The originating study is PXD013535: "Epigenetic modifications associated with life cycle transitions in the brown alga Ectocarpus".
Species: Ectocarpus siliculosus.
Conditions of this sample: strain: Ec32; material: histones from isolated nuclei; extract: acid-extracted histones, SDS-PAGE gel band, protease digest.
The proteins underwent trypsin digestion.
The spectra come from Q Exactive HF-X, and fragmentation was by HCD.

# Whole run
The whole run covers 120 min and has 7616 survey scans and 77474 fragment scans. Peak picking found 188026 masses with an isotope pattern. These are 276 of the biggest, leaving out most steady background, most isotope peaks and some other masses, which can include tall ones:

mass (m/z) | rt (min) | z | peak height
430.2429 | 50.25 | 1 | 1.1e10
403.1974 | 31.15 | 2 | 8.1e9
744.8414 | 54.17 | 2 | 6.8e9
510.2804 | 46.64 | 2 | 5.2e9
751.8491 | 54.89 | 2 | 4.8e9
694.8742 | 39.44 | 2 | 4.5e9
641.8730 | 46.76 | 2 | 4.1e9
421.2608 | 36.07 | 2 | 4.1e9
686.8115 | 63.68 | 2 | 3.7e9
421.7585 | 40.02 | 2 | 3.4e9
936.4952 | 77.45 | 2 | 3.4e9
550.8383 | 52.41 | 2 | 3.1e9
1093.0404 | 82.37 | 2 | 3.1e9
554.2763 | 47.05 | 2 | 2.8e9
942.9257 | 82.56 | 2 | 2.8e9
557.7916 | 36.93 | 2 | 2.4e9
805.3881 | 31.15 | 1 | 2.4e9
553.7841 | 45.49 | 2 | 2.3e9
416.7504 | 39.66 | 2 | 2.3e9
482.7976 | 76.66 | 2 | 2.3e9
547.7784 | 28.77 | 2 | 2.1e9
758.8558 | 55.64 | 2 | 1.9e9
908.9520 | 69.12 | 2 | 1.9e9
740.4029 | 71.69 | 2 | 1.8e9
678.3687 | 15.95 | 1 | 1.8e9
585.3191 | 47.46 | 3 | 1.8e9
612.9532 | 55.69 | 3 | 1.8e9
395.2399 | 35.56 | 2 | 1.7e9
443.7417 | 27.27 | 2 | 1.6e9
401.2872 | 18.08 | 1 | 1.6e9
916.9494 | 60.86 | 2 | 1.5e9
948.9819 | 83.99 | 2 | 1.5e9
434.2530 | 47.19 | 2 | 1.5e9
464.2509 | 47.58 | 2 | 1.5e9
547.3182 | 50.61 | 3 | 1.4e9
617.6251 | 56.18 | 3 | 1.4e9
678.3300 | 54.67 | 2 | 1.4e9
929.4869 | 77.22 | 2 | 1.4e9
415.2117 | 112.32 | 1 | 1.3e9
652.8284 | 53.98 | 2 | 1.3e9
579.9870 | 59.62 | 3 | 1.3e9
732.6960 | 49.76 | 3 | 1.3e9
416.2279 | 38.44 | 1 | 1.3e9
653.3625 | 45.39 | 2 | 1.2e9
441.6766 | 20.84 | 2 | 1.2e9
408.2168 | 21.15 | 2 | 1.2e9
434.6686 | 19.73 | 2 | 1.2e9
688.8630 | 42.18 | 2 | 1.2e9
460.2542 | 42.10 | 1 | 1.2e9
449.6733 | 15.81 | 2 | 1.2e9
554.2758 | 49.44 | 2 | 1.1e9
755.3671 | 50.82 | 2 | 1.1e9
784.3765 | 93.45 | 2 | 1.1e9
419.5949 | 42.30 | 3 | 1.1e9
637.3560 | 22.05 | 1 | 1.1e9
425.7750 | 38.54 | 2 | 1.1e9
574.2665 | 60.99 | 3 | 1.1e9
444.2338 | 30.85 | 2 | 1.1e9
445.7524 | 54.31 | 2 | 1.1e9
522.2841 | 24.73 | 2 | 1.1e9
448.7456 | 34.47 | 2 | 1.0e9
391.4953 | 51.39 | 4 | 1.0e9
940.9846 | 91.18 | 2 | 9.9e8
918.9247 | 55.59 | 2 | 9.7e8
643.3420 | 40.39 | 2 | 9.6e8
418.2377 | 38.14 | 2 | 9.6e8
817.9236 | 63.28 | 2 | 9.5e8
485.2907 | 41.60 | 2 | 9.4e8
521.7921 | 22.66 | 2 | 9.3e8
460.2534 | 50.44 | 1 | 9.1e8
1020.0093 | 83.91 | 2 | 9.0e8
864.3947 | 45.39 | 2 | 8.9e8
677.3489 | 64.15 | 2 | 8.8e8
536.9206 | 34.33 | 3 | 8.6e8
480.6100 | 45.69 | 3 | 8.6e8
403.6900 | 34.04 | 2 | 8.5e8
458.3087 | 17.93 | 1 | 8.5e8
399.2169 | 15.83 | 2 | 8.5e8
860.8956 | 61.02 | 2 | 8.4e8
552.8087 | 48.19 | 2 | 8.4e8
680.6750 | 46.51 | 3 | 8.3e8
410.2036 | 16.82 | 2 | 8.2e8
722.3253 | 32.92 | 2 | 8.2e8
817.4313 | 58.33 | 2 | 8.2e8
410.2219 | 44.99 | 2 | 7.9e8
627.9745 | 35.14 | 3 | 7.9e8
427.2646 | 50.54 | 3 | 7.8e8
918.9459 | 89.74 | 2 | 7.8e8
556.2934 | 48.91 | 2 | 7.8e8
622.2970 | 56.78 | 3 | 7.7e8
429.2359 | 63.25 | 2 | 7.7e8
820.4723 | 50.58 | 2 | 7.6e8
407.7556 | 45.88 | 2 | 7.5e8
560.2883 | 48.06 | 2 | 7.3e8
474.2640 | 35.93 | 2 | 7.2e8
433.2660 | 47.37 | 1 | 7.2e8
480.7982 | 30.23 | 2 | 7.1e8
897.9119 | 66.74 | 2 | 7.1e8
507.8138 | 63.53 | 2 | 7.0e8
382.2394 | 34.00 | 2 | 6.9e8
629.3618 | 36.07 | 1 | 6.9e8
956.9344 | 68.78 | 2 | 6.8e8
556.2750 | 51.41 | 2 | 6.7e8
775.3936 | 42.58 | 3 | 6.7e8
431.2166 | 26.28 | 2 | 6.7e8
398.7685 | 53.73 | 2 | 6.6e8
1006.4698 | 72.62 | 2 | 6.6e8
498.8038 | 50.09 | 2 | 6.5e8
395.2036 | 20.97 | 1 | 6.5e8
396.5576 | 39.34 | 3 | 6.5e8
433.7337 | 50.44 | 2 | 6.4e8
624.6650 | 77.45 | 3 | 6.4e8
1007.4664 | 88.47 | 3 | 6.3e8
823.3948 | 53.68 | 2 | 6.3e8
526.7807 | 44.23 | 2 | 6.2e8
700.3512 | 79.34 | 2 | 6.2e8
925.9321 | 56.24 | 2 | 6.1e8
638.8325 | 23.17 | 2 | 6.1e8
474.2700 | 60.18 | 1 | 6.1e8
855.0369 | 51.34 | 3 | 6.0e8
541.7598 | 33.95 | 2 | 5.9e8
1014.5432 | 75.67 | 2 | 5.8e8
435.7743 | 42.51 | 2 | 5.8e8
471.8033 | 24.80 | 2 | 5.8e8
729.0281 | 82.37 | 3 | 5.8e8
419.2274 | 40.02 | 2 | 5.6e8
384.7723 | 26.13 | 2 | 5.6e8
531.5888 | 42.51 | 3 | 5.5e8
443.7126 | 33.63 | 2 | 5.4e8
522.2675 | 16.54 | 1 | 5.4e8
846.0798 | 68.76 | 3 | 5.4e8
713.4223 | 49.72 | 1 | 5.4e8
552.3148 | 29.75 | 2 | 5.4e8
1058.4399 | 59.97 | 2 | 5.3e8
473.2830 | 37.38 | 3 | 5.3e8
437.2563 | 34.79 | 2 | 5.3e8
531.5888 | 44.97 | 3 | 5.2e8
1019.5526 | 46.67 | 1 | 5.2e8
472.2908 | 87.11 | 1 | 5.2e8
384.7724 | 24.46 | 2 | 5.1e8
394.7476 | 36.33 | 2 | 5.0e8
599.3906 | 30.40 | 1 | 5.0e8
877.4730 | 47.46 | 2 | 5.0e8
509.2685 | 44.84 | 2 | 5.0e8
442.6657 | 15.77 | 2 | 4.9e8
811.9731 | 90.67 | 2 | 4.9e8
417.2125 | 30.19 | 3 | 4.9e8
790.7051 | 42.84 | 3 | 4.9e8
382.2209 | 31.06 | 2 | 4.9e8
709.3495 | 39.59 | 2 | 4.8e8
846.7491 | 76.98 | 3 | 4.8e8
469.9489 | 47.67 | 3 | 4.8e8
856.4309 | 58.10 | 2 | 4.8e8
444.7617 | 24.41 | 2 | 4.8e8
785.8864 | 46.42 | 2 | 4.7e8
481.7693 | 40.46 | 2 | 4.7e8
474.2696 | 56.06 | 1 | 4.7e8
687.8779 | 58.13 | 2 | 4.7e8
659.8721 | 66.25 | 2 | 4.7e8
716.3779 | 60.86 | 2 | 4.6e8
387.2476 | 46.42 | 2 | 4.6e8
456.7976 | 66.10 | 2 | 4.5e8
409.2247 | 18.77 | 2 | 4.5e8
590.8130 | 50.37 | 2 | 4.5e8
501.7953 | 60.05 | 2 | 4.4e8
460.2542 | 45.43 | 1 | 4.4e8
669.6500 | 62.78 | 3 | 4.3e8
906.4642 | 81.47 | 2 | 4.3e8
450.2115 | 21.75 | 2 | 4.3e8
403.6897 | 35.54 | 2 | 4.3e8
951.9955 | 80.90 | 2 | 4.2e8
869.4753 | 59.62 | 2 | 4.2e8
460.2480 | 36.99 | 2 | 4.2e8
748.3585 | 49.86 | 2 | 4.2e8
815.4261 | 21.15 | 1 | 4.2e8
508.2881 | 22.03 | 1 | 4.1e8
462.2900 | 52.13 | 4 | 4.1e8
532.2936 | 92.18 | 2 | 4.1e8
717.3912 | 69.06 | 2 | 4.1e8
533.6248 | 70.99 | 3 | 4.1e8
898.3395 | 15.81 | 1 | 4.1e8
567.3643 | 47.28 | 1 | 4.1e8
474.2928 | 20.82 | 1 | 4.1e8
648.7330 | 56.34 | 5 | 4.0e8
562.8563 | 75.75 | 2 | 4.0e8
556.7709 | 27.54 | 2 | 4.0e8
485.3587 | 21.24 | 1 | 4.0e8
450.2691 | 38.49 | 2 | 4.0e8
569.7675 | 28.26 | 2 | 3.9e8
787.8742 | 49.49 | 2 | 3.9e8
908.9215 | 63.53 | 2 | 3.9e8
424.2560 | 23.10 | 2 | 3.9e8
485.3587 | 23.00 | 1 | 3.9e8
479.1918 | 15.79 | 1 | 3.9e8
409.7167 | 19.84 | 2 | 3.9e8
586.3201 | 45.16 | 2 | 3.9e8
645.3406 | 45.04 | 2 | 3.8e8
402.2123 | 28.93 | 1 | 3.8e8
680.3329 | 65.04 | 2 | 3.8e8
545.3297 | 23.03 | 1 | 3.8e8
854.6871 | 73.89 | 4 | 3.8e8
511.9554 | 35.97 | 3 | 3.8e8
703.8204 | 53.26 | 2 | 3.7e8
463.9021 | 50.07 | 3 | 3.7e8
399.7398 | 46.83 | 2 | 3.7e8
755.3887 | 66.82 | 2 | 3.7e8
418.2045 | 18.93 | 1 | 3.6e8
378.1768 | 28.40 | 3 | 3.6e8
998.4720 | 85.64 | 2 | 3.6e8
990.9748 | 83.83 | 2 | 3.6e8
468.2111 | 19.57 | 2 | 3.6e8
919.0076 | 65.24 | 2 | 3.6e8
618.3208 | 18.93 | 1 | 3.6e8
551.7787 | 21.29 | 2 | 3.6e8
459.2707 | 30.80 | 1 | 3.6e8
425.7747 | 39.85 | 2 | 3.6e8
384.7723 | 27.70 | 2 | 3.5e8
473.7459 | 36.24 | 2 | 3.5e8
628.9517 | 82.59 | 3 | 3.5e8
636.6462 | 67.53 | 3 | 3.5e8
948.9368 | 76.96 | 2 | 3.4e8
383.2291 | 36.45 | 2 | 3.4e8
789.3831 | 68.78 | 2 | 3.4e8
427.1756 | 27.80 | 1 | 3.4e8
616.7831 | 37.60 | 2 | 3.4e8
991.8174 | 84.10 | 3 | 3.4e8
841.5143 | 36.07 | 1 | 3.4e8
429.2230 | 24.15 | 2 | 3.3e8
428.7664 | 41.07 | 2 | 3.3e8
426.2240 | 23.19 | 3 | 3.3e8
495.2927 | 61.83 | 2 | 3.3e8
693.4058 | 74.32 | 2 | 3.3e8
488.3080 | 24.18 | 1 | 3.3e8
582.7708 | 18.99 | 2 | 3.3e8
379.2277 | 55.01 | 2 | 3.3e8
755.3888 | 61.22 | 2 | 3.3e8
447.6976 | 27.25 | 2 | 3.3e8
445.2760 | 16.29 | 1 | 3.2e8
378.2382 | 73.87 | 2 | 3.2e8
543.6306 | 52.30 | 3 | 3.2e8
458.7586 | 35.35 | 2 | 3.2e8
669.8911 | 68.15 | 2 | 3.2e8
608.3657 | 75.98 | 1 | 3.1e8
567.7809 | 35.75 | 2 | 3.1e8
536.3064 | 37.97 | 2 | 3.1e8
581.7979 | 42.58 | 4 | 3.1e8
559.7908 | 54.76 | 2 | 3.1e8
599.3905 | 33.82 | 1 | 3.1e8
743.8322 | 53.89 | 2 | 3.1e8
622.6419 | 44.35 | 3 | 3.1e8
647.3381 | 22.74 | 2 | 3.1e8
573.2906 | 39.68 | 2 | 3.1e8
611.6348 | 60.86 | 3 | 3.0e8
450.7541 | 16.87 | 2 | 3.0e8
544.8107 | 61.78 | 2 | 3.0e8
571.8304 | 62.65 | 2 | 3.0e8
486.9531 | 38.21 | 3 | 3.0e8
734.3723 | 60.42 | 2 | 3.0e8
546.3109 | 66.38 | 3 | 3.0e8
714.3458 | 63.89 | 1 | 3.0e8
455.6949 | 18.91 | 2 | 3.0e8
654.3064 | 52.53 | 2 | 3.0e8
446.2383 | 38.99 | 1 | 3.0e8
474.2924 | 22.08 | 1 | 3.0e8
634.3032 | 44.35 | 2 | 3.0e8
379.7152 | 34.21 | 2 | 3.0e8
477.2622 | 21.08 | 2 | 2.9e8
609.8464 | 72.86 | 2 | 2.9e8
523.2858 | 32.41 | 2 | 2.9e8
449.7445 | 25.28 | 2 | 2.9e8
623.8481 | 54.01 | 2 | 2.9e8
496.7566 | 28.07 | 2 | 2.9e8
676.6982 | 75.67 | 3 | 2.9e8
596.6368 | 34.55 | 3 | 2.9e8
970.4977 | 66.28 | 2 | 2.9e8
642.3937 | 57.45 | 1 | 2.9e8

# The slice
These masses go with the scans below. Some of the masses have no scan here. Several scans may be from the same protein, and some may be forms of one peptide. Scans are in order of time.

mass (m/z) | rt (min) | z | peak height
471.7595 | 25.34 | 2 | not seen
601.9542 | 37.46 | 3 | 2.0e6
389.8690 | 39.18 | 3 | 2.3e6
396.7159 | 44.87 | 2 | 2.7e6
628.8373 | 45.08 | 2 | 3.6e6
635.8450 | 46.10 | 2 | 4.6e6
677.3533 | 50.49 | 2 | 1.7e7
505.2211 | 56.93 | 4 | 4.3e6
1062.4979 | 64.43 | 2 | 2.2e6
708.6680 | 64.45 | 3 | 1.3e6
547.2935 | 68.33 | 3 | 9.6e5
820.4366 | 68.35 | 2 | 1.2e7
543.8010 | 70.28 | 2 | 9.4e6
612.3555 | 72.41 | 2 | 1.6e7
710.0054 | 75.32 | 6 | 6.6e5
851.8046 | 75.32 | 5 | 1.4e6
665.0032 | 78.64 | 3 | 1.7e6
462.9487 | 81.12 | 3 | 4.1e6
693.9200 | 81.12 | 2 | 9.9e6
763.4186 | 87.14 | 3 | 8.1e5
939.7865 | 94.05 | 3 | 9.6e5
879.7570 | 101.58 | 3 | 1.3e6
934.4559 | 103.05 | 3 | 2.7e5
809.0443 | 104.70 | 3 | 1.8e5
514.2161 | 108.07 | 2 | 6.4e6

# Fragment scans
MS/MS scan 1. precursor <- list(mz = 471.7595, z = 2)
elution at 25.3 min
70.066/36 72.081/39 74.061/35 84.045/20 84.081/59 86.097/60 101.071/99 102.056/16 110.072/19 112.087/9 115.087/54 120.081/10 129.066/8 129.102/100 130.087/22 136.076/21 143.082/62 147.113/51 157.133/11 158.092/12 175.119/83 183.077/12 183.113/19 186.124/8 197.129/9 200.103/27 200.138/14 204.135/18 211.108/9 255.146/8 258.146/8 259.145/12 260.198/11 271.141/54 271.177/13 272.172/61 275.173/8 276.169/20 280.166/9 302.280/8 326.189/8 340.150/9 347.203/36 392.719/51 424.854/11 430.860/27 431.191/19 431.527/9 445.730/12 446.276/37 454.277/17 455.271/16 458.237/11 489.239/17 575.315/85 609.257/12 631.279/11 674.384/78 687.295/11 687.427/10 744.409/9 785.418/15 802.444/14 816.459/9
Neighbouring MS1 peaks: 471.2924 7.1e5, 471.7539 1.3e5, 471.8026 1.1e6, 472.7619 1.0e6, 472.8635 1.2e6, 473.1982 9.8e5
Candidate: no reliable match

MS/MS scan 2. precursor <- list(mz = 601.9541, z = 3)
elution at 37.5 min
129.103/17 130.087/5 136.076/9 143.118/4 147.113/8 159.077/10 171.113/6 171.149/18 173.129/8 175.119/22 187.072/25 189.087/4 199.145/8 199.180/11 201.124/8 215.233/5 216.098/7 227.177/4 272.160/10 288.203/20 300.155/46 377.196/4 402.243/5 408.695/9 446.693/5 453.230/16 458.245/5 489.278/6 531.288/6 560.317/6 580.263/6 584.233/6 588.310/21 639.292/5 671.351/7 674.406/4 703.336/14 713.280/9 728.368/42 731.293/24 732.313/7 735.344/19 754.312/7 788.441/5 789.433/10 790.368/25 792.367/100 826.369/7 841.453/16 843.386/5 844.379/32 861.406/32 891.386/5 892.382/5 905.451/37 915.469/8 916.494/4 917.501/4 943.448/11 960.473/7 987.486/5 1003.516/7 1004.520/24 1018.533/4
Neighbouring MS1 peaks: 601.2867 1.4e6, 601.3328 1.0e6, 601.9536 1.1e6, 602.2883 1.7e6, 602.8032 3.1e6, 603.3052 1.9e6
Candidate: ESDRNELVASDGQDLR [99%]
From: GTB1 RNA binding / hydrolase, acting on ester bonds, also similar to transcription elogantion facto (Esi_0006_0211, D8LQN4)
Fragment matches: 175.12 y1 | 189.09 a2 | 288.20 y2 | 531.29 y4 | 588.31 y5 | 703.34 y6 | 713.28 b6-H2O | 728.37 y13-NH3²⁺ | 731.29 b6 | 790.37 y7 | 826.37 b7-H2O | 844.38 b7 | 861.41 y8 | 943.45 b8 | 960.47 y9
Looks chimeric with: GEILGGM[Oxidation]EQVR (2+), giving 187.07 b2 | 300.16 b3 | 402.24 y3 | 735.34 y6 | 792.37 y7 | 905.45 y8 | 1018.53 y9

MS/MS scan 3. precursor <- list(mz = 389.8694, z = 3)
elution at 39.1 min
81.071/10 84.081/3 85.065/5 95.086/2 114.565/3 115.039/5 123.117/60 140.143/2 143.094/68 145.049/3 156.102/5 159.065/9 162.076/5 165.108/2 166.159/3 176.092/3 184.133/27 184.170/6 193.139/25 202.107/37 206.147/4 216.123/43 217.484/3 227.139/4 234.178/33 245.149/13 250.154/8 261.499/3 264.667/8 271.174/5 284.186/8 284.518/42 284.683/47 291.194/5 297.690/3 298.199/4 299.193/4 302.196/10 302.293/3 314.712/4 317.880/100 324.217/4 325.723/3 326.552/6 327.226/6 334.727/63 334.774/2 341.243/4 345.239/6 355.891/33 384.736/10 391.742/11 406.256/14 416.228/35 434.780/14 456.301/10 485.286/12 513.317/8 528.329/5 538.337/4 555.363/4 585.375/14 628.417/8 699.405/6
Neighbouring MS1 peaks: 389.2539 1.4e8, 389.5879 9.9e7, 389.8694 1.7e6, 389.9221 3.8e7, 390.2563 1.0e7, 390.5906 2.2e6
Candidate: no confident match

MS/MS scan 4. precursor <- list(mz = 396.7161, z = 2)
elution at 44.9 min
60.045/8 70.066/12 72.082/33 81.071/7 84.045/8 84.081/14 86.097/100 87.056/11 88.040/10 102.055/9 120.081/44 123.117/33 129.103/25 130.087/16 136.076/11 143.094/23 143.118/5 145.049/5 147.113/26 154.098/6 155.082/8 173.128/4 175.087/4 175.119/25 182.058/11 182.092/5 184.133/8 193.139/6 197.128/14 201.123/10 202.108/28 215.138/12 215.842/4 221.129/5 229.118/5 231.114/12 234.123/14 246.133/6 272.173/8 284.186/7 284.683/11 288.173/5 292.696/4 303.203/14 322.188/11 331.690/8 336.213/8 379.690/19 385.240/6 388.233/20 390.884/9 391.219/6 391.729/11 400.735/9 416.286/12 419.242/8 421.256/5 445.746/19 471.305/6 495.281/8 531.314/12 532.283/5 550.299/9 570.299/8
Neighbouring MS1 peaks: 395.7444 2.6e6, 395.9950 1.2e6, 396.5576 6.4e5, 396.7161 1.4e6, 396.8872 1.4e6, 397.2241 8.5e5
Candidate: no peptide assigned

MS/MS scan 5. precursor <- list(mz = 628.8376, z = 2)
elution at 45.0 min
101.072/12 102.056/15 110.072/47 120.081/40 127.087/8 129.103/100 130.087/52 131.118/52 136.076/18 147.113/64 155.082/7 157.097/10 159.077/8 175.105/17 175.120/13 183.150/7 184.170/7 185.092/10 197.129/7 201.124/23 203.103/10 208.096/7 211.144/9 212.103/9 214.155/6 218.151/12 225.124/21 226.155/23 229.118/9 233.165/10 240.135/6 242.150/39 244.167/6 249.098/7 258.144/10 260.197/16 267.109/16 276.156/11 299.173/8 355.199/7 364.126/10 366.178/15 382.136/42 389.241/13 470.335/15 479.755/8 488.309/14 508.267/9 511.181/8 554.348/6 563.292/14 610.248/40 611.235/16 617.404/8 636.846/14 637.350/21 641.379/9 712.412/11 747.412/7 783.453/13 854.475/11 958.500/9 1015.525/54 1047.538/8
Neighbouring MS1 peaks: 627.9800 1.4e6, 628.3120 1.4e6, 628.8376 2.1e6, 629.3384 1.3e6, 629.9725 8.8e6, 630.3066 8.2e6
Candidate: LQGPNC[Carbamidomethyl]VVLEK [99%]
From: Lipoxygenase (LOX1, D7G112)
Fragment matches: 101.07 Q immonium | 102.06 E immonium | 129.10 y1-H2O | 130.09 y1-NH3 | 147.11 y1 | 214.16 a2 | 225.12 b2-NH3 | 242.15 b2 | 258.14 y2-H2O | 276.16 y2 | 299.17 b3 | 389.24 y3 | 479.76 y8²⁺ | 488.31 y4 | 508.27 y9²⁺ | 563.29 y10-H2O²⁺ | 747.41 y6 | 958.50 y8 | 1015.53 y9
Looks chimeric with: VEHEDPKEEGDFPLIK (3+), giving 229.12 b2 | 260.20 y2 | 366.18 b3 | 470.34 y4 | 610.25 b5 | 617.40 y5 | 1047.54 y9

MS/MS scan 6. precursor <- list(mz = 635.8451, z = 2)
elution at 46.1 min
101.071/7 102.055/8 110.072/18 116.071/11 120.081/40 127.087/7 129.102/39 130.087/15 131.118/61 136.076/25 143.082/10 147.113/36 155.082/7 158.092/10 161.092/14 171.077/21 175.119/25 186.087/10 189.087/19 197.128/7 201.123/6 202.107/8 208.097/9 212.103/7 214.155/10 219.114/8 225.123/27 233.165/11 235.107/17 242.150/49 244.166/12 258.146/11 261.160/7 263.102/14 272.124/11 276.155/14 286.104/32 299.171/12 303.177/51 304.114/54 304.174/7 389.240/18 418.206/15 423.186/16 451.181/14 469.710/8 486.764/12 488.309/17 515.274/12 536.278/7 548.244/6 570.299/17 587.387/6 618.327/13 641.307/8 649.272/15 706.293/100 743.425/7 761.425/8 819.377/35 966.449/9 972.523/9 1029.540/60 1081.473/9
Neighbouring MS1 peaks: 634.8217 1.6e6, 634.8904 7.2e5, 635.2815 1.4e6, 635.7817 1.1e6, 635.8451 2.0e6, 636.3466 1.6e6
Compared with scan 5, this peptide measures about 14.02 Da heavier. The peaks in common include scan 5's b2, b3, y1, y2, y3 and y4. Moved by the same mass, divided by the ion's charge: scan 5's y6 to 761.43, y8 to 972.52, y8²⁺ to 486.76, y9 to 1029.54, y9²⁺ to 515.27.
Candidate: LQGPNC[Propionamide]VVLEK [75%]
From: Lipoxygenase (LOX1, D7G112), if the peptide is right
Fragment matches: 101.07 Q immonium | 102.06 E immonium | 129.10 y1-H2O | 130.09 y1-NH3 | 147.11 y1 | 214.16 a2 | 225.12 b2-NH3 | 242.15 b2 | 258.15 y2-H2O | 276.16 y2 | 299.17 b3 | 389.24 y3 | 486.76 y8²⁺ | 488.31 y4 | 515.27 y9²⁺ | 570.30 y10-H2O²⁺ | 761.43 y6 | 972.52 y8 | 1029.54 y9

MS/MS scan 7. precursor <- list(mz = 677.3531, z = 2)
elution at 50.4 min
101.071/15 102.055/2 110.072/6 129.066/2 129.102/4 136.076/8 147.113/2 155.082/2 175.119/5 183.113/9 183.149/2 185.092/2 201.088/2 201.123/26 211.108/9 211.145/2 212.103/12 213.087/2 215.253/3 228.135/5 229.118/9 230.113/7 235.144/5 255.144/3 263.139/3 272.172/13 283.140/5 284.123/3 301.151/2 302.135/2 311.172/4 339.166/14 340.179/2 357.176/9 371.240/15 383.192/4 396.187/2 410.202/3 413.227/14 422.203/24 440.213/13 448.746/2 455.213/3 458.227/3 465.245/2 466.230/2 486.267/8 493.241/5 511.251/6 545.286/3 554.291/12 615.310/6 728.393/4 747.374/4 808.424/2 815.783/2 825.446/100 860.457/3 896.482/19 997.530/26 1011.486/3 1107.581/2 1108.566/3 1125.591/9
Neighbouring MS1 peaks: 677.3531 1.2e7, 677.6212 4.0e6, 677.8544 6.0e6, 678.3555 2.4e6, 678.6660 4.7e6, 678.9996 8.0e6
Candidate: EVQTAPLEDVPR [99%]
From: Lipoxygenase (LOX1, D7G112)
Fragment matches: 101.07 Q immonium | 102.06 a1 | 175.12 y1 | 183.15 int PL-CO | 201.12 a2 | 211.11 b2-H2O | 211.15 int PL | 212.10 int QT-H2O | 228.14 int VQ | 229.12 b2 | 230.11 int QT | 255.14 y2-NH3 | 272.17 y2 | 283.14 int QTA-H2O | 301.15 int QTA | 339.17 b3-H2O | 357.18 b3 | 371.24 y3 | 413.23 y7²⁺ | 440.21 b4-H2O | 448.75 y8²⁺ | 455.21 int PLED | 458.23 b4 | 486.27 y4 | 511.25 b5-H2O | 554.29 y10-H2O²⁺ | 615.31 y5 | 728.39 y6 | 808.42 y7-NH3 | 825.45 y7 | 896.48 y8 | 997.53 y9 | 1107.58 y10-H2O | 1108.57 y10-NH3 | 1125.59 y10

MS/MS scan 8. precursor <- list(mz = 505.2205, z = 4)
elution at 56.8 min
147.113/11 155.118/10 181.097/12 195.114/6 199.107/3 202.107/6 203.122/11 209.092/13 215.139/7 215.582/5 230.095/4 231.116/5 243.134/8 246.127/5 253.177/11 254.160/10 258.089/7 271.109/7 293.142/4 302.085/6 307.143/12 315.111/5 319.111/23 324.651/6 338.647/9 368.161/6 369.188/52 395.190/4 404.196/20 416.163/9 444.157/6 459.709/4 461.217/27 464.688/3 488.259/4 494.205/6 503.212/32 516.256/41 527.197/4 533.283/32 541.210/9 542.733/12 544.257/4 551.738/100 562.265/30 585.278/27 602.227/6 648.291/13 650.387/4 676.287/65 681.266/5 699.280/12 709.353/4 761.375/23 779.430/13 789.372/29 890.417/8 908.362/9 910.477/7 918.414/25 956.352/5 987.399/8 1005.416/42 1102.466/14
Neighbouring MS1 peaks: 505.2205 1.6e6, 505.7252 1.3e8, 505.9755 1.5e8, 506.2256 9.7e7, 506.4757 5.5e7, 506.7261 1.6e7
Candidate: no reliable match

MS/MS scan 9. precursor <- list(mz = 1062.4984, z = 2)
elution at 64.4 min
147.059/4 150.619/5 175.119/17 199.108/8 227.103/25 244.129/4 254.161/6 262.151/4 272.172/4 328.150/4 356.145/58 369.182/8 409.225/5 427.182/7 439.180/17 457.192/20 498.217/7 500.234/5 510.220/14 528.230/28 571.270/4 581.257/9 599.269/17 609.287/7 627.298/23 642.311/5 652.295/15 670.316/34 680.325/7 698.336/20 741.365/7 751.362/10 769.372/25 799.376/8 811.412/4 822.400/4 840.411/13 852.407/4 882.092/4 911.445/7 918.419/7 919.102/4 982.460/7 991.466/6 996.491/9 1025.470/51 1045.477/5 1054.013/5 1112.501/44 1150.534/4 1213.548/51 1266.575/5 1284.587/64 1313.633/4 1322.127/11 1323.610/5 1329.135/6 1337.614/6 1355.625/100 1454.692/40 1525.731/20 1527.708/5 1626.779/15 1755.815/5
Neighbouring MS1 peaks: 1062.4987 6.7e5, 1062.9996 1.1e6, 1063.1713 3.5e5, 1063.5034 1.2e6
Candidate: AAPEETAVAATSPEEGGFFSR [99%]
From: Lipoxygenase (LOX1, D7G112)
Fragment matches: 175.12 y1 | 199.11 int PE-CO | 227.10 int PE | 244.13 int AAT | 262.15 y2 | 356.15 int PEE | 369.18 b4 | 409.23 y3 | 427.18 int APEE | 457.19 int PEET | 498.22 b5 | 528.23 int PEETA | 571.27 a6 | 581.26 b6-H2O | 599.27 b6 | 627.30 int PEETAV | 652.30 b7-H2O | 751.36 b8-H2O | 769.37 b8 | 799.38 y7 | 822.40 b9-H2O | 840.41 b9 | 911.45 b10 | 982.46 y19-H2O²⁺ | 991.47 y19²⁺ | 1025.47 y9 | 1112.50 y10 | 1213.55 y11 | 1266.58 y12-H2O | 1284.59 y12 | 1337.61 y13-H2O | 1355.63 y13 | 1525.73 y15 | 1626.78 y16 | 1755.82 y17

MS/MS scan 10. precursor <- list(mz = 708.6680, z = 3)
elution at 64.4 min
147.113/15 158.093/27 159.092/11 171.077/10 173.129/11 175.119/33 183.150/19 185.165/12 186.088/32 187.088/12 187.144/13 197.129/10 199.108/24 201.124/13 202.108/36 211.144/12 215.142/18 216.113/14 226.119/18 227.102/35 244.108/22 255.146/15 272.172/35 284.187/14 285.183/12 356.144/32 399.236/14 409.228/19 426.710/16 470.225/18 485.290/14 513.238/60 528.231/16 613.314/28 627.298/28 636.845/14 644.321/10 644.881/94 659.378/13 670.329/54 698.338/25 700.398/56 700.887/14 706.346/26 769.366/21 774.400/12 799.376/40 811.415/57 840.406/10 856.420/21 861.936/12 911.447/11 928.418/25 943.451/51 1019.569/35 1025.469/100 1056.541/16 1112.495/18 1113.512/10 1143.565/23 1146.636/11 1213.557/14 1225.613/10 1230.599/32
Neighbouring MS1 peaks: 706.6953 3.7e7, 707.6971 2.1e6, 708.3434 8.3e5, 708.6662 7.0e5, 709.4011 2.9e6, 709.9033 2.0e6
The same neutral mass as scan 9, at another charge and at about the same time. Shared peaks include that scan's b8, b9, b10, y1, y7, y9, y10 and y11.
Candidate: AAPEETAVAATSPEEGGFFSR [99%]
From: Lipoxygenase (LOX1, D7G112)
Fragment matches: 158.09 y1-NH3 | 175.12 y1 | 356.14 int PEE | 513.24 y9²⁺ | 528.23 int PEETA | 613.31 y5 | 627.30 int PEETAV | 670.33 y6 | 769.37 b8 | 799.38 y7 | 840.41 b9 | 911.45 b10 | 928.42 y8 | 1025.47 y9 | 1112.50 y10 | 1213.56 y11

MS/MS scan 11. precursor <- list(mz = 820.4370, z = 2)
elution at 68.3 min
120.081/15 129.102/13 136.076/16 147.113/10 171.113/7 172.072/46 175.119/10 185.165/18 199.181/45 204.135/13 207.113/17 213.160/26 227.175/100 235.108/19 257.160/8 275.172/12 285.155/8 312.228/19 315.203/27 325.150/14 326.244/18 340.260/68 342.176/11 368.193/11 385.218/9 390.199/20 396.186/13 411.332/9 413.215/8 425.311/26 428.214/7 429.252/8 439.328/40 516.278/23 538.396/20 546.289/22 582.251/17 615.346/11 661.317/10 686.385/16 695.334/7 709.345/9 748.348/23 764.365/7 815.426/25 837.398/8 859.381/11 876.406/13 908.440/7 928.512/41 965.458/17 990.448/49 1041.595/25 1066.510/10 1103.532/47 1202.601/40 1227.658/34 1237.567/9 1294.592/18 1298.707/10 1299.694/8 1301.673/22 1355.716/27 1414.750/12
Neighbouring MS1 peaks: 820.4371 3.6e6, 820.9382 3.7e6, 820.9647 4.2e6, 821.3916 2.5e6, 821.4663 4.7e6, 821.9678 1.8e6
Candidate: GNIGAGEIIEAVSNPAK [98%]
From: Lipoxygenase (LOX1, D7G112)
Fragment matches: 129.10 y1-H2O | 147.11 y1 | 172.07 b2 | 257.16 a3 | 285.16 b3 | 315.20 y3 | 325.15 b4-NH3 | 342.18 b4 | 385.22 a5 | 396.19 b5-NH3 | 413.22 b5 | 516.28 y5 | 582.25 b7-NH3 | 615.35 y6 | 686.39 y7 | 695.33 b8-NH3 | 815.43 y8 | 928.51 y9 | 1041.60 y10 | 1227.66 y12 | 1298.71 y13 | 1355.72 y14
Looks chimeric with: IIIVVINQSDGVDAGK (2+), giving 204.14 y2 | 227.18 b2 | 275.17 y3 | 340.26 b3 | 390.20 y4 | 439.33 b4 | 538.40 b5 | 546.29 y6 | 661.32 y7 | 748.35 y8 | 876.41 y9 | 990.45 y10 | 1103.53 y11 | 1202.60 y12 | 1301.67 y13 | 1414.75 y14

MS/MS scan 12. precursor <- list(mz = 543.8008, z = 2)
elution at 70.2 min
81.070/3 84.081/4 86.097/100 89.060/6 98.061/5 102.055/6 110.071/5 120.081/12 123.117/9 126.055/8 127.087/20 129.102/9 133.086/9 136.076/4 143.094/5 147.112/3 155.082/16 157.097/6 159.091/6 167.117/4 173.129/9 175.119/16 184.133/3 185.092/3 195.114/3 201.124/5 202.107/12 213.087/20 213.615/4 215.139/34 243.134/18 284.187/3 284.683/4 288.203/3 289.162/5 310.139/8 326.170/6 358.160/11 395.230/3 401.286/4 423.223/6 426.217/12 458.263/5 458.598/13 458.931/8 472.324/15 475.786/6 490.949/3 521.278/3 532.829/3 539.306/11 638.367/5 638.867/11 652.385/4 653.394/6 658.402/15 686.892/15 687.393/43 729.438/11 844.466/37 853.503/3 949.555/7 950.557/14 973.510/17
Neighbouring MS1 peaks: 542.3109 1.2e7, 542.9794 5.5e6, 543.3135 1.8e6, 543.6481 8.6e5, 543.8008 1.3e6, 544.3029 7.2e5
Candidate: IEDAWALIR [99%]
From: Lipoxygenase (LOX1, D7G112)
Fragment matches: 86.10 L/I immonium | 102.06 E immonium | 159.09 W immonium | 175.12 y1 | 215.14 a2 | 243.13 b2 | 288.20 y2 | 358.16 b3 | 401.29 y3 | 472.32 y4 | 658.40 y5 | 729.44 y6 | 844.47 y7 | 973.51 y8
Looks chimeric with: VGPPPDLPSLLLHNR (3+), giving 157.10 b2 | 289.16 y2 | 426.22 y3 | 539.31 y4 | 652.39 y5 | 949.56 y8

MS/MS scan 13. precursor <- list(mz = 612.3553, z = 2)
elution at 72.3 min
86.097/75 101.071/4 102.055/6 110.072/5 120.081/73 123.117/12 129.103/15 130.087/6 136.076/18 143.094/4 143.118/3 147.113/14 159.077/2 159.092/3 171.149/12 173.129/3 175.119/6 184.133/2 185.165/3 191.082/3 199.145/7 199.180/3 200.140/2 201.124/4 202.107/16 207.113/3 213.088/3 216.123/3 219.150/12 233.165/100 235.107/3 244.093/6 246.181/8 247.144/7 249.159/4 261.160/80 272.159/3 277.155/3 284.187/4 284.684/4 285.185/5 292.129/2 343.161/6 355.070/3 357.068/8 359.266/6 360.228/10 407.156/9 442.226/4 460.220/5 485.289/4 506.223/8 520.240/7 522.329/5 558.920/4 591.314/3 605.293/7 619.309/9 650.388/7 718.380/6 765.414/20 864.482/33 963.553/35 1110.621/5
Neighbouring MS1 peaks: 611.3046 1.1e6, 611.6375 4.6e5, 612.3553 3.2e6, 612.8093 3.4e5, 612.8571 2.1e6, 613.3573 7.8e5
Candidate: LFVVDQYIVK [99%]
From: Lipoxygenase (LOX1, D7G112)
Fragment matches: 86.10 L/I immonium | 101.07 Q immonium | 120.08 F immonium | 129.10 y1-H2O | 130.09 y1-NH3 | 136.08 Y immonium | 147.11 y1 | 171.15 int VV-CO | 199.15 int VV | 219.15 int FV-CO | 233.17 a2 | 244.09 int DQ | 246.18 y2 | 247.14 int FV | 249.16 int YI-CO | 261.16 b2 | 277.16 int YI | 292.13 int QY | 343.16 int VDQ | 359.27 y3 | 360.23 b3 | 407.16 int DQY | 506.22 int VDQY | 520.24 int DQYI | 522.33 y4 | 650.39 y5 | 765.41 y6 | 864.48 y7 | 963.55 y8 | 1110.62 y9

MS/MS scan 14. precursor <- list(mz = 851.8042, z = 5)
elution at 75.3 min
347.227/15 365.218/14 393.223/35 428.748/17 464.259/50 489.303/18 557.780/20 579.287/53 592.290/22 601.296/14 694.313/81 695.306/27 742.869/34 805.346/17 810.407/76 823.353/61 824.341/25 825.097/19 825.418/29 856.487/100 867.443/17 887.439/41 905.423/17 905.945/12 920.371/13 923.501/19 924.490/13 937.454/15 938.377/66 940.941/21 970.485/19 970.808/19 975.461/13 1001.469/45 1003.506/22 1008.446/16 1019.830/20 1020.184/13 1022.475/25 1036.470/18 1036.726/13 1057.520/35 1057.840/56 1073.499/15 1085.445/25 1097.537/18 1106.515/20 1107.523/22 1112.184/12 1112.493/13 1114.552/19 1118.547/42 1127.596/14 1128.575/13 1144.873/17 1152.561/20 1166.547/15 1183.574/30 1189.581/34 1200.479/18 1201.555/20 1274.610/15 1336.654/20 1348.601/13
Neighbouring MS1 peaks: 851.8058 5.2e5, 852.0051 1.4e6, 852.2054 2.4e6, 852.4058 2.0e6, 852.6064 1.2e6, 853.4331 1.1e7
Candidate: INDRPVDINDYEDLHAYPIKKPDSVFDFDEDDAFAR [90%]
From: Lipoxygenase (LOX1, D7G112)
Fragment matches: 393.22 y3 | 464.26 y4 | 579.29 y5 | 694.31 y6 | 805.35 y7-H2O | 810.41 b7 | 823.35 y7 | 905.42 b15²⁺ | 920.37 y8-H2O | 923.50 b8 | 938.38 y8 | 940.94 b16²⁺ | 1001.47 y17²⁺ | 1022.48 b17²⁺ | 1057.52 b27³⁺ | 1073.50 y27³⁺ | 1085.45 y9 | 1097.54 y19-H2O²⁺ | 1106.52 y19²⁺ | 1118.55 b19-H2O²⁺ | 1144.87 b29³⁺ | 1152.56 b10 | 1200.48 y10

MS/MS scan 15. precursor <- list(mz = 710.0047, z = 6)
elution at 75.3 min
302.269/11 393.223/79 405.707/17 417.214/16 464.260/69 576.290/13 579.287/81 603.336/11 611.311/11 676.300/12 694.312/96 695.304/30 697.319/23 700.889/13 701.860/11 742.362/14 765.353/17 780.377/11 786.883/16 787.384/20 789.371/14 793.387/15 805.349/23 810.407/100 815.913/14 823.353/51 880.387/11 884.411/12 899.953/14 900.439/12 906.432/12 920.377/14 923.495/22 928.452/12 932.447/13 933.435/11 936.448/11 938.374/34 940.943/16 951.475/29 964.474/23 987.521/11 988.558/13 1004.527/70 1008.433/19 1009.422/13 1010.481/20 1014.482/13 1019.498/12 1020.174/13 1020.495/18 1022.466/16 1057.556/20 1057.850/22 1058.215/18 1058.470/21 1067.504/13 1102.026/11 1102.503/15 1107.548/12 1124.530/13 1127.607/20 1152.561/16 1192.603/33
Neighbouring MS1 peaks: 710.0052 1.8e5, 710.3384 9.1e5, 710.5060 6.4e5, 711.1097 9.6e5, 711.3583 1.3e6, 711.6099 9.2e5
The same neutral mass as scan 14, at another charge and at about the same time. The peaks in common include that scan's b16²⁺, b17²⁺, y3, y4, y5, y6, y7 and y8.
Candidate: INDRPVDINDYEDLHAYPIKKPDSVFDFDEDDAFAR [90%]
From: Lipoxygenase (LOX1, D7G112)
Fragment matches: 393.22 y3 | 405.71 b7²⁺ | 464.26 y4 | 579.29 y5 | 676.30 y6-H2O | 694.31 y6 | 793.39 b7-NH3 | 805.35 y7-H2O | 810.41 b7 | 823.35 y7 | 920.38 y8-H2O | 923.50 b8 | 938.37 y8 | 940.94 b16²⁺ | 1022.47 b17²⁺ | 1152.56 b10

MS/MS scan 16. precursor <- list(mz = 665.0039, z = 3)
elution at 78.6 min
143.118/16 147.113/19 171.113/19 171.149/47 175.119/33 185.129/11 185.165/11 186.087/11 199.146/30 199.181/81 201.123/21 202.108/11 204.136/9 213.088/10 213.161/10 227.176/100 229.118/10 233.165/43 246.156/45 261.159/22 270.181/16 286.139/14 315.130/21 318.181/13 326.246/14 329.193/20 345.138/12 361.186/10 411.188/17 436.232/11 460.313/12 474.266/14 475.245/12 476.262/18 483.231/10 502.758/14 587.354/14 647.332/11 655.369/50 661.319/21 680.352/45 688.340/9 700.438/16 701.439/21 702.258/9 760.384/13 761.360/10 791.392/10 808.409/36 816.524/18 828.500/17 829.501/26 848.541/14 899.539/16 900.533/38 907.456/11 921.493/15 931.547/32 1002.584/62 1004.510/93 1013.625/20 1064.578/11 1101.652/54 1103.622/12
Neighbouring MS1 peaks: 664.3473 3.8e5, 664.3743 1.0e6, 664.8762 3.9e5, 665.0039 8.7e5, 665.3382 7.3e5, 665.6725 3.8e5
Candidate: FLGVESQEVPFVWHYR [99%]
From: GTB1 RNA binding / hydrolase, acting on ester bonds, also similar to transcription elogantion facto (Esi_0006_0211, D8LQN4)
Fragment matches: 175.12 y1 | 233.17 a2 | 261.16 b2 | 318.18 b3 | 475.25 y3 | 502.76 y7²⁺ | 661.32 y4 | 760.38 y5 | 907.46 y6 | 1004.51 y7
Looks chimeric with: ILVADGSLVLTVK (2+), giving 147.11 y1 | 227.18 b2 | 326.25 b3 | 460.31 y4 | 931.55 y9 | 1002.58 y10 | 1101.65 y11

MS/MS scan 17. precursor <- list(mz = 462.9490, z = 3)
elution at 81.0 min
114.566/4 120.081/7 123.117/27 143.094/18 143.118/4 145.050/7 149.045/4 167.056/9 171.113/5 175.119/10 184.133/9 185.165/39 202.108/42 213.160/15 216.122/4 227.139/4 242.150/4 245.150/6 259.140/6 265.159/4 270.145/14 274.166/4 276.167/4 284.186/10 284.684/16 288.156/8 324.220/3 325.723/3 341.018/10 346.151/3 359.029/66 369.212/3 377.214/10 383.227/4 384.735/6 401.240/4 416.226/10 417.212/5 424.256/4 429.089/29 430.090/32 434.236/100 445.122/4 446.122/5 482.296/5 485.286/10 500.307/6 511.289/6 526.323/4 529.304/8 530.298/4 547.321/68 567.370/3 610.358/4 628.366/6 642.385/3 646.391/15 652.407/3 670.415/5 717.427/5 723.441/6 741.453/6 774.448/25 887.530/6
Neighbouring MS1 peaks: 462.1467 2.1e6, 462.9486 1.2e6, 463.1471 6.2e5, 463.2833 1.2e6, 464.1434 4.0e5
Candidate: LVSSLLGAVIGTTR [99%]
From: Lipoxygenase (LOX1, D7G112)
Fragment matches: 143.12 int LG-CO | 171.11 int LG | 175.12 y1 | 185.17 a2 | 213.16 b2 | 242.15 int LGA | 259.14 y2-NH3 | 265.16 y5-H2O²⁺ | 270.15 int SSL-H2O | 274.17 y5²⁺ | 276.17 y2 | 288.16 int SSL | 369.21 b4-H2O | 377.21 y3 | 401.24 int SSLL | 416.23 y4-H2O | 417.21 y4-NH3 | 434.24 y4 | 482.30 b5-H2O | 500.31 b5 | 530.30 y5-NH3 | 547.32 y5 | 646.39 y6 | 652.41 b7-H2O | 670.42 b7 | 717.43 y7 | 723.44 b8-H2O | 741.45 b8 | 774.45 y8 | 887.53 y9

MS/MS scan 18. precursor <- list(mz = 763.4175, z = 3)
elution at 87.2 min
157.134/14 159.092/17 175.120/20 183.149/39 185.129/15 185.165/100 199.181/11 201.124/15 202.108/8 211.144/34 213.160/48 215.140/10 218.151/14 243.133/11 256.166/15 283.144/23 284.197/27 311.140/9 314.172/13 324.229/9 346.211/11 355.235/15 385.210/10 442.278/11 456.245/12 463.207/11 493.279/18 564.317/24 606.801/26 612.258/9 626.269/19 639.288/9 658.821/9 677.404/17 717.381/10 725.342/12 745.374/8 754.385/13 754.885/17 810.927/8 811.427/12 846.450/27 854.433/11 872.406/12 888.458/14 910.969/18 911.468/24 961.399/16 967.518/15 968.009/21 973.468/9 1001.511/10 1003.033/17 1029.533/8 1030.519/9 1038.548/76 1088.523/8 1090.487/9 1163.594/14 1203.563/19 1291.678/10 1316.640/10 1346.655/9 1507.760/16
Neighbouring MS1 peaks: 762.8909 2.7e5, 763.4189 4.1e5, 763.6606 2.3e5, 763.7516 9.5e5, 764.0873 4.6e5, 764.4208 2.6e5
Candidate: VIAALEALSEKEEDLLAFQAK [99%]
From: Glycyl-tRNA Synthetase (GlyRS, D7FJG6)
Fragment matches: 157.13 int IA-CO | 185.13 int IA | 185.17 a2 | 201.12 y2-NH3 | 213.16 b2 | 215.14 int LE-CO | 218.15 y2 | 243.13 int LE | 256.17 int IAA | 284.20 b3 | 314.17 int ALE | 346.21 y3 | 355.24 b4 | 385.21 int AALE | 493.28 y4 | 564.32 y5 | 677.40 y6 | 745.37 y13-H2O²⁺ | 754.39 y13²⁺ | 754.89 y13²⁺ M+1 | 810.93 y14²⁺ | 811.43 y14²⁺ M+1 | 846.45 y15²⁺ | 910.97 y16²⁺ | 911.47 y16²⁺ M+1 | 967.52 y17²⁺ | 1003.03 y18²⁺ | 1029.53 y19-H2O²⁺ | 1038.55 y19²⁺ | 1163.59 y10 | 1291.68 y11 | 1507.76 y13

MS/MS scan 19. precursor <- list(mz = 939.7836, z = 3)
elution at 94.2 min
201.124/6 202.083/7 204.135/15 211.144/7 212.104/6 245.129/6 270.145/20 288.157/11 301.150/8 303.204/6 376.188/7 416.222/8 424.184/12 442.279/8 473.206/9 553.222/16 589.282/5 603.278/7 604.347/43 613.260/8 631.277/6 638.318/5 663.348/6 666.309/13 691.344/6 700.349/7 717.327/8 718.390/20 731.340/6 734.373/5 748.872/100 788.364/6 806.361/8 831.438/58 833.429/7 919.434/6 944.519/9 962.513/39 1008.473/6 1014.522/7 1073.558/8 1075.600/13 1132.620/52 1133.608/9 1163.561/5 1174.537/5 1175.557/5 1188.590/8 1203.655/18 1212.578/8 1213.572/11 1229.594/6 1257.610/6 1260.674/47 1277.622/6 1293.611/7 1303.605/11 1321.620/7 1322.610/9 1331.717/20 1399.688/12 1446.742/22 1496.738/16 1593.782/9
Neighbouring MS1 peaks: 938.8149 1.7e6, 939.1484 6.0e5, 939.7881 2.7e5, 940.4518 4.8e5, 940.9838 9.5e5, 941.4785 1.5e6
Candidate: GTPIDM[Oxidation]PFLEGFPPNDELPSGTWVGK [90%]
From: Lipoxygenase (LOX1, D7G112)
Fragment matches: 204.14 y2 | 303.20 y3 | 416.22 y8²⁺ | 424.18 int PPND | 473.21 int PIDM[Oxidation] | 553.22 int PPNDE | 603.28 a6 | 613.26 b6-H2O | 631.28 b6 | 666.31 int PPNDEL | 691.34 y13-H2O²⁺ | 700.35 y13²⁺ | 717.33 int PIDM[Oxidation]PF | 734.37 y7 | 748.87 y14²⁺ | 831.44 y8 | 944.52 y9 | 1073.56 y10 | 1174.54 b11 | 1188.59 y11 | 1257.61 b12-CH4SO | 1293.61 a12 | 1303.61 b12-H2O | 1321.62 b12 | 1399.69 y13 | 1496.74 y14

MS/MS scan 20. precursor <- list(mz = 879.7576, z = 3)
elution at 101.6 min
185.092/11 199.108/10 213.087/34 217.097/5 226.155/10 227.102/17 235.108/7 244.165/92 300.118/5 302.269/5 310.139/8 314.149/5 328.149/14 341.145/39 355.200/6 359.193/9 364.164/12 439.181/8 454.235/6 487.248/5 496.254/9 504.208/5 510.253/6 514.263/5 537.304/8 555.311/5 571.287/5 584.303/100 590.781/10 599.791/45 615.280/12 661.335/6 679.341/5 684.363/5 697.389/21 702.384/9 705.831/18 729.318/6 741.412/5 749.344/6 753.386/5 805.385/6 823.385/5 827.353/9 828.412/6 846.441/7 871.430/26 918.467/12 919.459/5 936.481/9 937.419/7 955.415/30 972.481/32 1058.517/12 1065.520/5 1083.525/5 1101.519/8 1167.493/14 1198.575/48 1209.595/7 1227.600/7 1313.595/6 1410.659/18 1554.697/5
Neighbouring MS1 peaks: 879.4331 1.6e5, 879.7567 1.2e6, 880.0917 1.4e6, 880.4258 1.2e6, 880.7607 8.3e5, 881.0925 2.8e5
Candidate: FSFPSLGSLFGSPDPETC[Propionamide]LPQDPK [90%]
From: Lipoxygenase (LOX1, D7G112)
Fragment matches: 185.09 int PS | 199.11 int PE-CO | 213.09 int PD | 217.10 b2-H2O | 226.16 y2-H2O | 227.10 int PE | 235.11 b2 | 244.17 y2 | 300.12 int SPD | 310.14 int PDP | 328.15 int PET | 341.15 int PQD | 359.19 y3 | 364.16 b3-H2O | 439.18 int PDPE | 487.25 y4 | 555.31 int PSLGSL | 584.30 y5 | 590.78 y10-H2O²⁺ | 599.79 y10²⁺ | 615.28 int PETC[Propionamide]L | 661.34 b6-H2O | 679.34 b6 | 697.39 y6 | 705.83 y12²⁺ | 749.34 y13²⁺ | 805.39 b8-H2O | 823.39 b8 | 871.43 y7 | 918.47 b9-H2O | 936.48 b9 | 972.48 y8 | 1065.52 b10-H2O | 1083.53 y9-H2O | 1101.52 y9 | 1198.58 y10 | 1209.60 b12-H2O | 1227.60 b12 | 1313.60 y11 | 1410.66 y12 | 1554.70 y14

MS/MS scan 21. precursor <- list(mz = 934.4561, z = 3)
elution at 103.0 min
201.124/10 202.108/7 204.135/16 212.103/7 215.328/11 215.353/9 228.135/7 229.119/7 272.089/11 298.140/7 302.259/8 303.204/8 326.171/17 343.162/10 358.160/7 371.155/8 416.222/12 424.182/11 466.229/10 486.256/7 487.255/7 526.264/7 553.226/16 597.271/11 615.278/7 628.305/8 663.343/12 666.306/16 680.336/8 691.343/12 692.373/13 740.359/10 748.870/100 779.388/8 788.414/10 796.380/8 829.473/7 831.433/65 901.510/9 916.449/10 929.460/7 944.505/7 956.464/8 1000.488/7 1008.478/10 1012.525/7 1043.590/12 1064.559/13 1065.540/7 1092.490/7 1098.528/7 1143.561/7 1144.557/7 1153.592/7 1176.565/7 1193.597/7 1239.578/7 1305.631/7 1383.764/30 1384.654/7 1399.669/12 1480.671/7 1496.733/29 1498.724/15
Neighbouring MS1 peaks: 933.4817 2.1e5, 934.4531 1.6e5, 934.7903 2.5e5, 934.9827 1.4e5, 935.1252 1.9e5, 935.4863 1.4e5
Compared with scan 19, the neutral mass is about 15.98 Da lighter. Recurring here: that scan's y2, y3, y8, y8²⁺, y9, y13, y14 and y14²⁺. Shifted by that mass: scan 19's b12 to 1305.63.
Candidate: GTPIDMPFLEGFPPNDELPSGTWVGK [90%]
From: Lipoxygenase (LOX1, D7G112)
Fragment matches: 201.12 int ID-CO | 204.14 y2 | 212.10 int PN | 228.14 a3 | 229.12 int ID | 303.20 y3 | 326.17 int PID | 343.16 int PSGT | 358.16 int DEL | 416.22 y8²⁺ | 424.18 int PPND | 466.23 b5-H2O | 487.26 int PFLE | 553.23 int PPNDE | 597.27 b6-H2O | 615.28 b6 | 628.31 int PSGTWV | 666.31 int PPNDEL | 691.34 y13-H2O²⁺ | 740.36 y14-NH3²⁺ | 748.87 y14²⁺ | 831.43 y8 | 944.51 y9 | 1305.63 b12 | 1384.65 b13-H2O | 1399.67 y13 | 1496.73 y14

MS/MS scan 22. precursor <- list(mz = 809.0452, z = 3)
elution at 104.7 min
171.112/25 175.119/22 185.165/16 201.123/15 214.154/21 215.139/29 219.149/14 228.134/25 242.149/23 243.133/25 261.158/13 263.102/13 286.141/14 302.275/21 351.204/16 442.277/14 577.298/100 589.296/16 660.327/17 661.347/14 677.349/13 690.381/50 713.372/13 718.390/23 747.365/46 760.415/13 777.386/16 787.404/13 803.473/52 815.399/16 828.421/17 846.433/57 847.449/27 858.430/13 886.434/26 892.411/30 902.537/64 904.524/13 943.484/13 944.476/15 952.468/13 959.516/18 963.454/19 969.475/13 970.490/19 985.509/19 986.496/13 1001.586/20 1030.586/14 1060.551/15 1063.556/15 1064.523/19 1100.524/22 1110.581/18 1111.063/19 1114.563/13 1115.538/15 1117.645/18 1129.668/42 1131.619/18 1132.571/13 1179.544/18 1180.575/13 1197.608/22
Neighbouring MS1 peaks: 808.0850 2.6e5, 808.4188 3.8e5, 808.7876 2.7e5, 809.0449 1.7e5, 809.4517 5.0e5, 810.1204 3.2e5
Candidate: DAADM[Oxidation]VLADDNFATIVSAVEEGR [90%]
From: Cation-transporting P-type ATPase N-terminal domain-containing protein (Esi_0047_0101, D7G2B4)
Fragment matches: 175.12 y1 | 589.30 y5 | 660.33 y6 | 747.37 y7 | 828.42 y8-H2O | 846.43 y8 | 944.48 y18-H2O²⁺ | 959.52 y9
Looks chimeric with: VNSGRDSVAVDFDTADSTM[Oxidation]GPLR (3+), giving 442.28 y4 | 815.40 b8 | 886.43 b9 | 963.45 y9 | 985.51 b10

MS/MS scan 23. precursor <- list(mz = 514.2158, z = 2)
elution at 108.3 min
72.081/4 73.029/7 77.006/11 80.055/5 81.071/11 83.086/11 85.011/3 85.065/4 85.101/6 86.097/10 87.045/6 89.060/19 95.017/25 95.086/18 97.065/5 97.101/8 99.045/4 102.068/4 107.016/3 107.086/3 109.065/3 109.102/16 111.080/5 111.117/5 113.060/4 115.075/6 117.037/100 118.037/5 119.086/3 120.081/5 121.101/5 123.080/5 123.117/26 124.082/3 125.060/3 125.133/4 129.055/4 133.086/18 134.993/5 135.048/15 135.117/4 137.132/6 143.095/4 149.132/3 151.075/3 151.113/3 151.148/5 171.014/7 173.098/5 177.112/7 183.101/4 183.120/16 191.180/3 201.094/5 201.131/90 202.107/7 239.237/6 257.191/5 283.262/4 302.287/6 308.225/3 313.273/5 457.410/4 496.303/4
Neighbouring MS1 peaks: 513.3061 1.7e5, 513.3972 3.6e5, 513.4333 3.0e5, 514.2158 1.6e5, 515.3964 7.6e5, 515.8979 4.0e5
Candidate: unidentified

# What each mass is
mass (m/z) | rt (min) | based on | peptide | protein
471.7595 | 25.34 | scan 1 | no label | -
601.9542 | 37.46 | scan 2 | ESDRNELVASDGQDLR | GTB1 RNA binding / hydrolase, acting on ester bonds, also similar to transcription elogantion facto (D8LQN4)
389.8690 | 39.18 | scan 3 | no label | -
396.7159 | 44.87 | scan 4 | no label | -
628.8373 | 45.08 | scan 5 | LQGPNC[Carbamidomethyl]VVLEK | LOX1
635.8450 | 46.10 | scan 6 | LQGPNC[Propionamide]VVLEK (uncertain) | LOX1, if the peptide is right
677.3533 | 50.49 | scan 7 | EVQTAPLEDVPR | LOX1
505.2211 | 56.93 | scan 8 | no label | -
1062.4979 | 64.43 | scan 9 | AAPEETAVAATSPEEGGFFSR | LOX1
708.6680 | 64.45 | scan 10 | AAPEETAVAATSPEEGGFFSR | LOX1
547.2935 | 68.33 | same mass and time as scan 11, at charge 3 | GNIGAGEIIEAVSNPAK | LOX1
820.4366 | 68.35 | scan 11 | GNIGAGEIIEAVSNPAK | LOX1
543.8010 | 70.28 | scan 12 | IEDAWALIR | LOX1
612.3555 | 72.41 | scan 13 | LFVVDQYIVK | LOX1
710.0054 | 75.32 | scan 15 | INDRPVDINDYEDLHAYPIKKPDSVFDFDEDDAFAR | LOX1
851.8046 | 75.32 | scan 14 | INDRPVDINDYEDLHAYPIKKPDSVFDFDEDDAFAR | LOX1
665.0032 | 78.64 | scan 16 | FLGVESQEVPFVWHYR | GTB1 RNA binding / hydrolase, acting on ester bonds, also similar to transcription elogantion facto (D8LQN4)
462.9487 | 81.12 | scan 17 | LVSSLLGAVIGTTR | LOX1
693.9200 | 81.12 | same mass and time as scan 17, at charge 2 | LVSSLLGAVIGTTR | LOX1
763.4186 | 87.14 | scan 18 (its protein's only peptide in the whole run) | VIAALEALSEKEEDLLAFQAK | GlyRS (rests on one peptide)
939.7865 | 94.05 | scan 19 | GTPIDM[Oxidation]PFLEGFPPNDELPSGTWVGK | LOX1
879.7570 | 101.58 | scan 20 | FSFPSLGSLFGSPDPETC[Propionamide]LPQDPK | LOX1
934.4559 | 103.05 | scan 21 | GTPIDMPFLEGFPPNDELPSGTWVGK | LOX1
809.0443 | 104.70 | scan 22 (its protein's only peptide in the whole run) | DAADM[Oxidation]VLADDNFATIVSAVEEGR | Cation-transporting P-type ATPase N-terminal domain-containing protein (D7G2B4) (rests on one peptide)
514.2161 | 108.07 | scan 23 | no label | -

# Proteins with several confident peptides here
- Scans 2 and 16: 2 peptides of GTB1 RNA binding / hydrolase, acting on ester bonds, also similar to transcription elogantion facto (Esi_0006_0211, D8LQN4). These scans cover residues 185-200 and 392-407 of its 1538 residues.
- Scans 5, 7, 9, 10, 11, 12, 13, 14, 15, 17, 19, 20 and 21: 10 peptides of Lipoxygenase (LOX1, D7G112). These scans cover residues 147-191, 214-270, 287-322, 325-335, 369-390 and 516-524 of its 772 residues. Scan 6 may belong here too.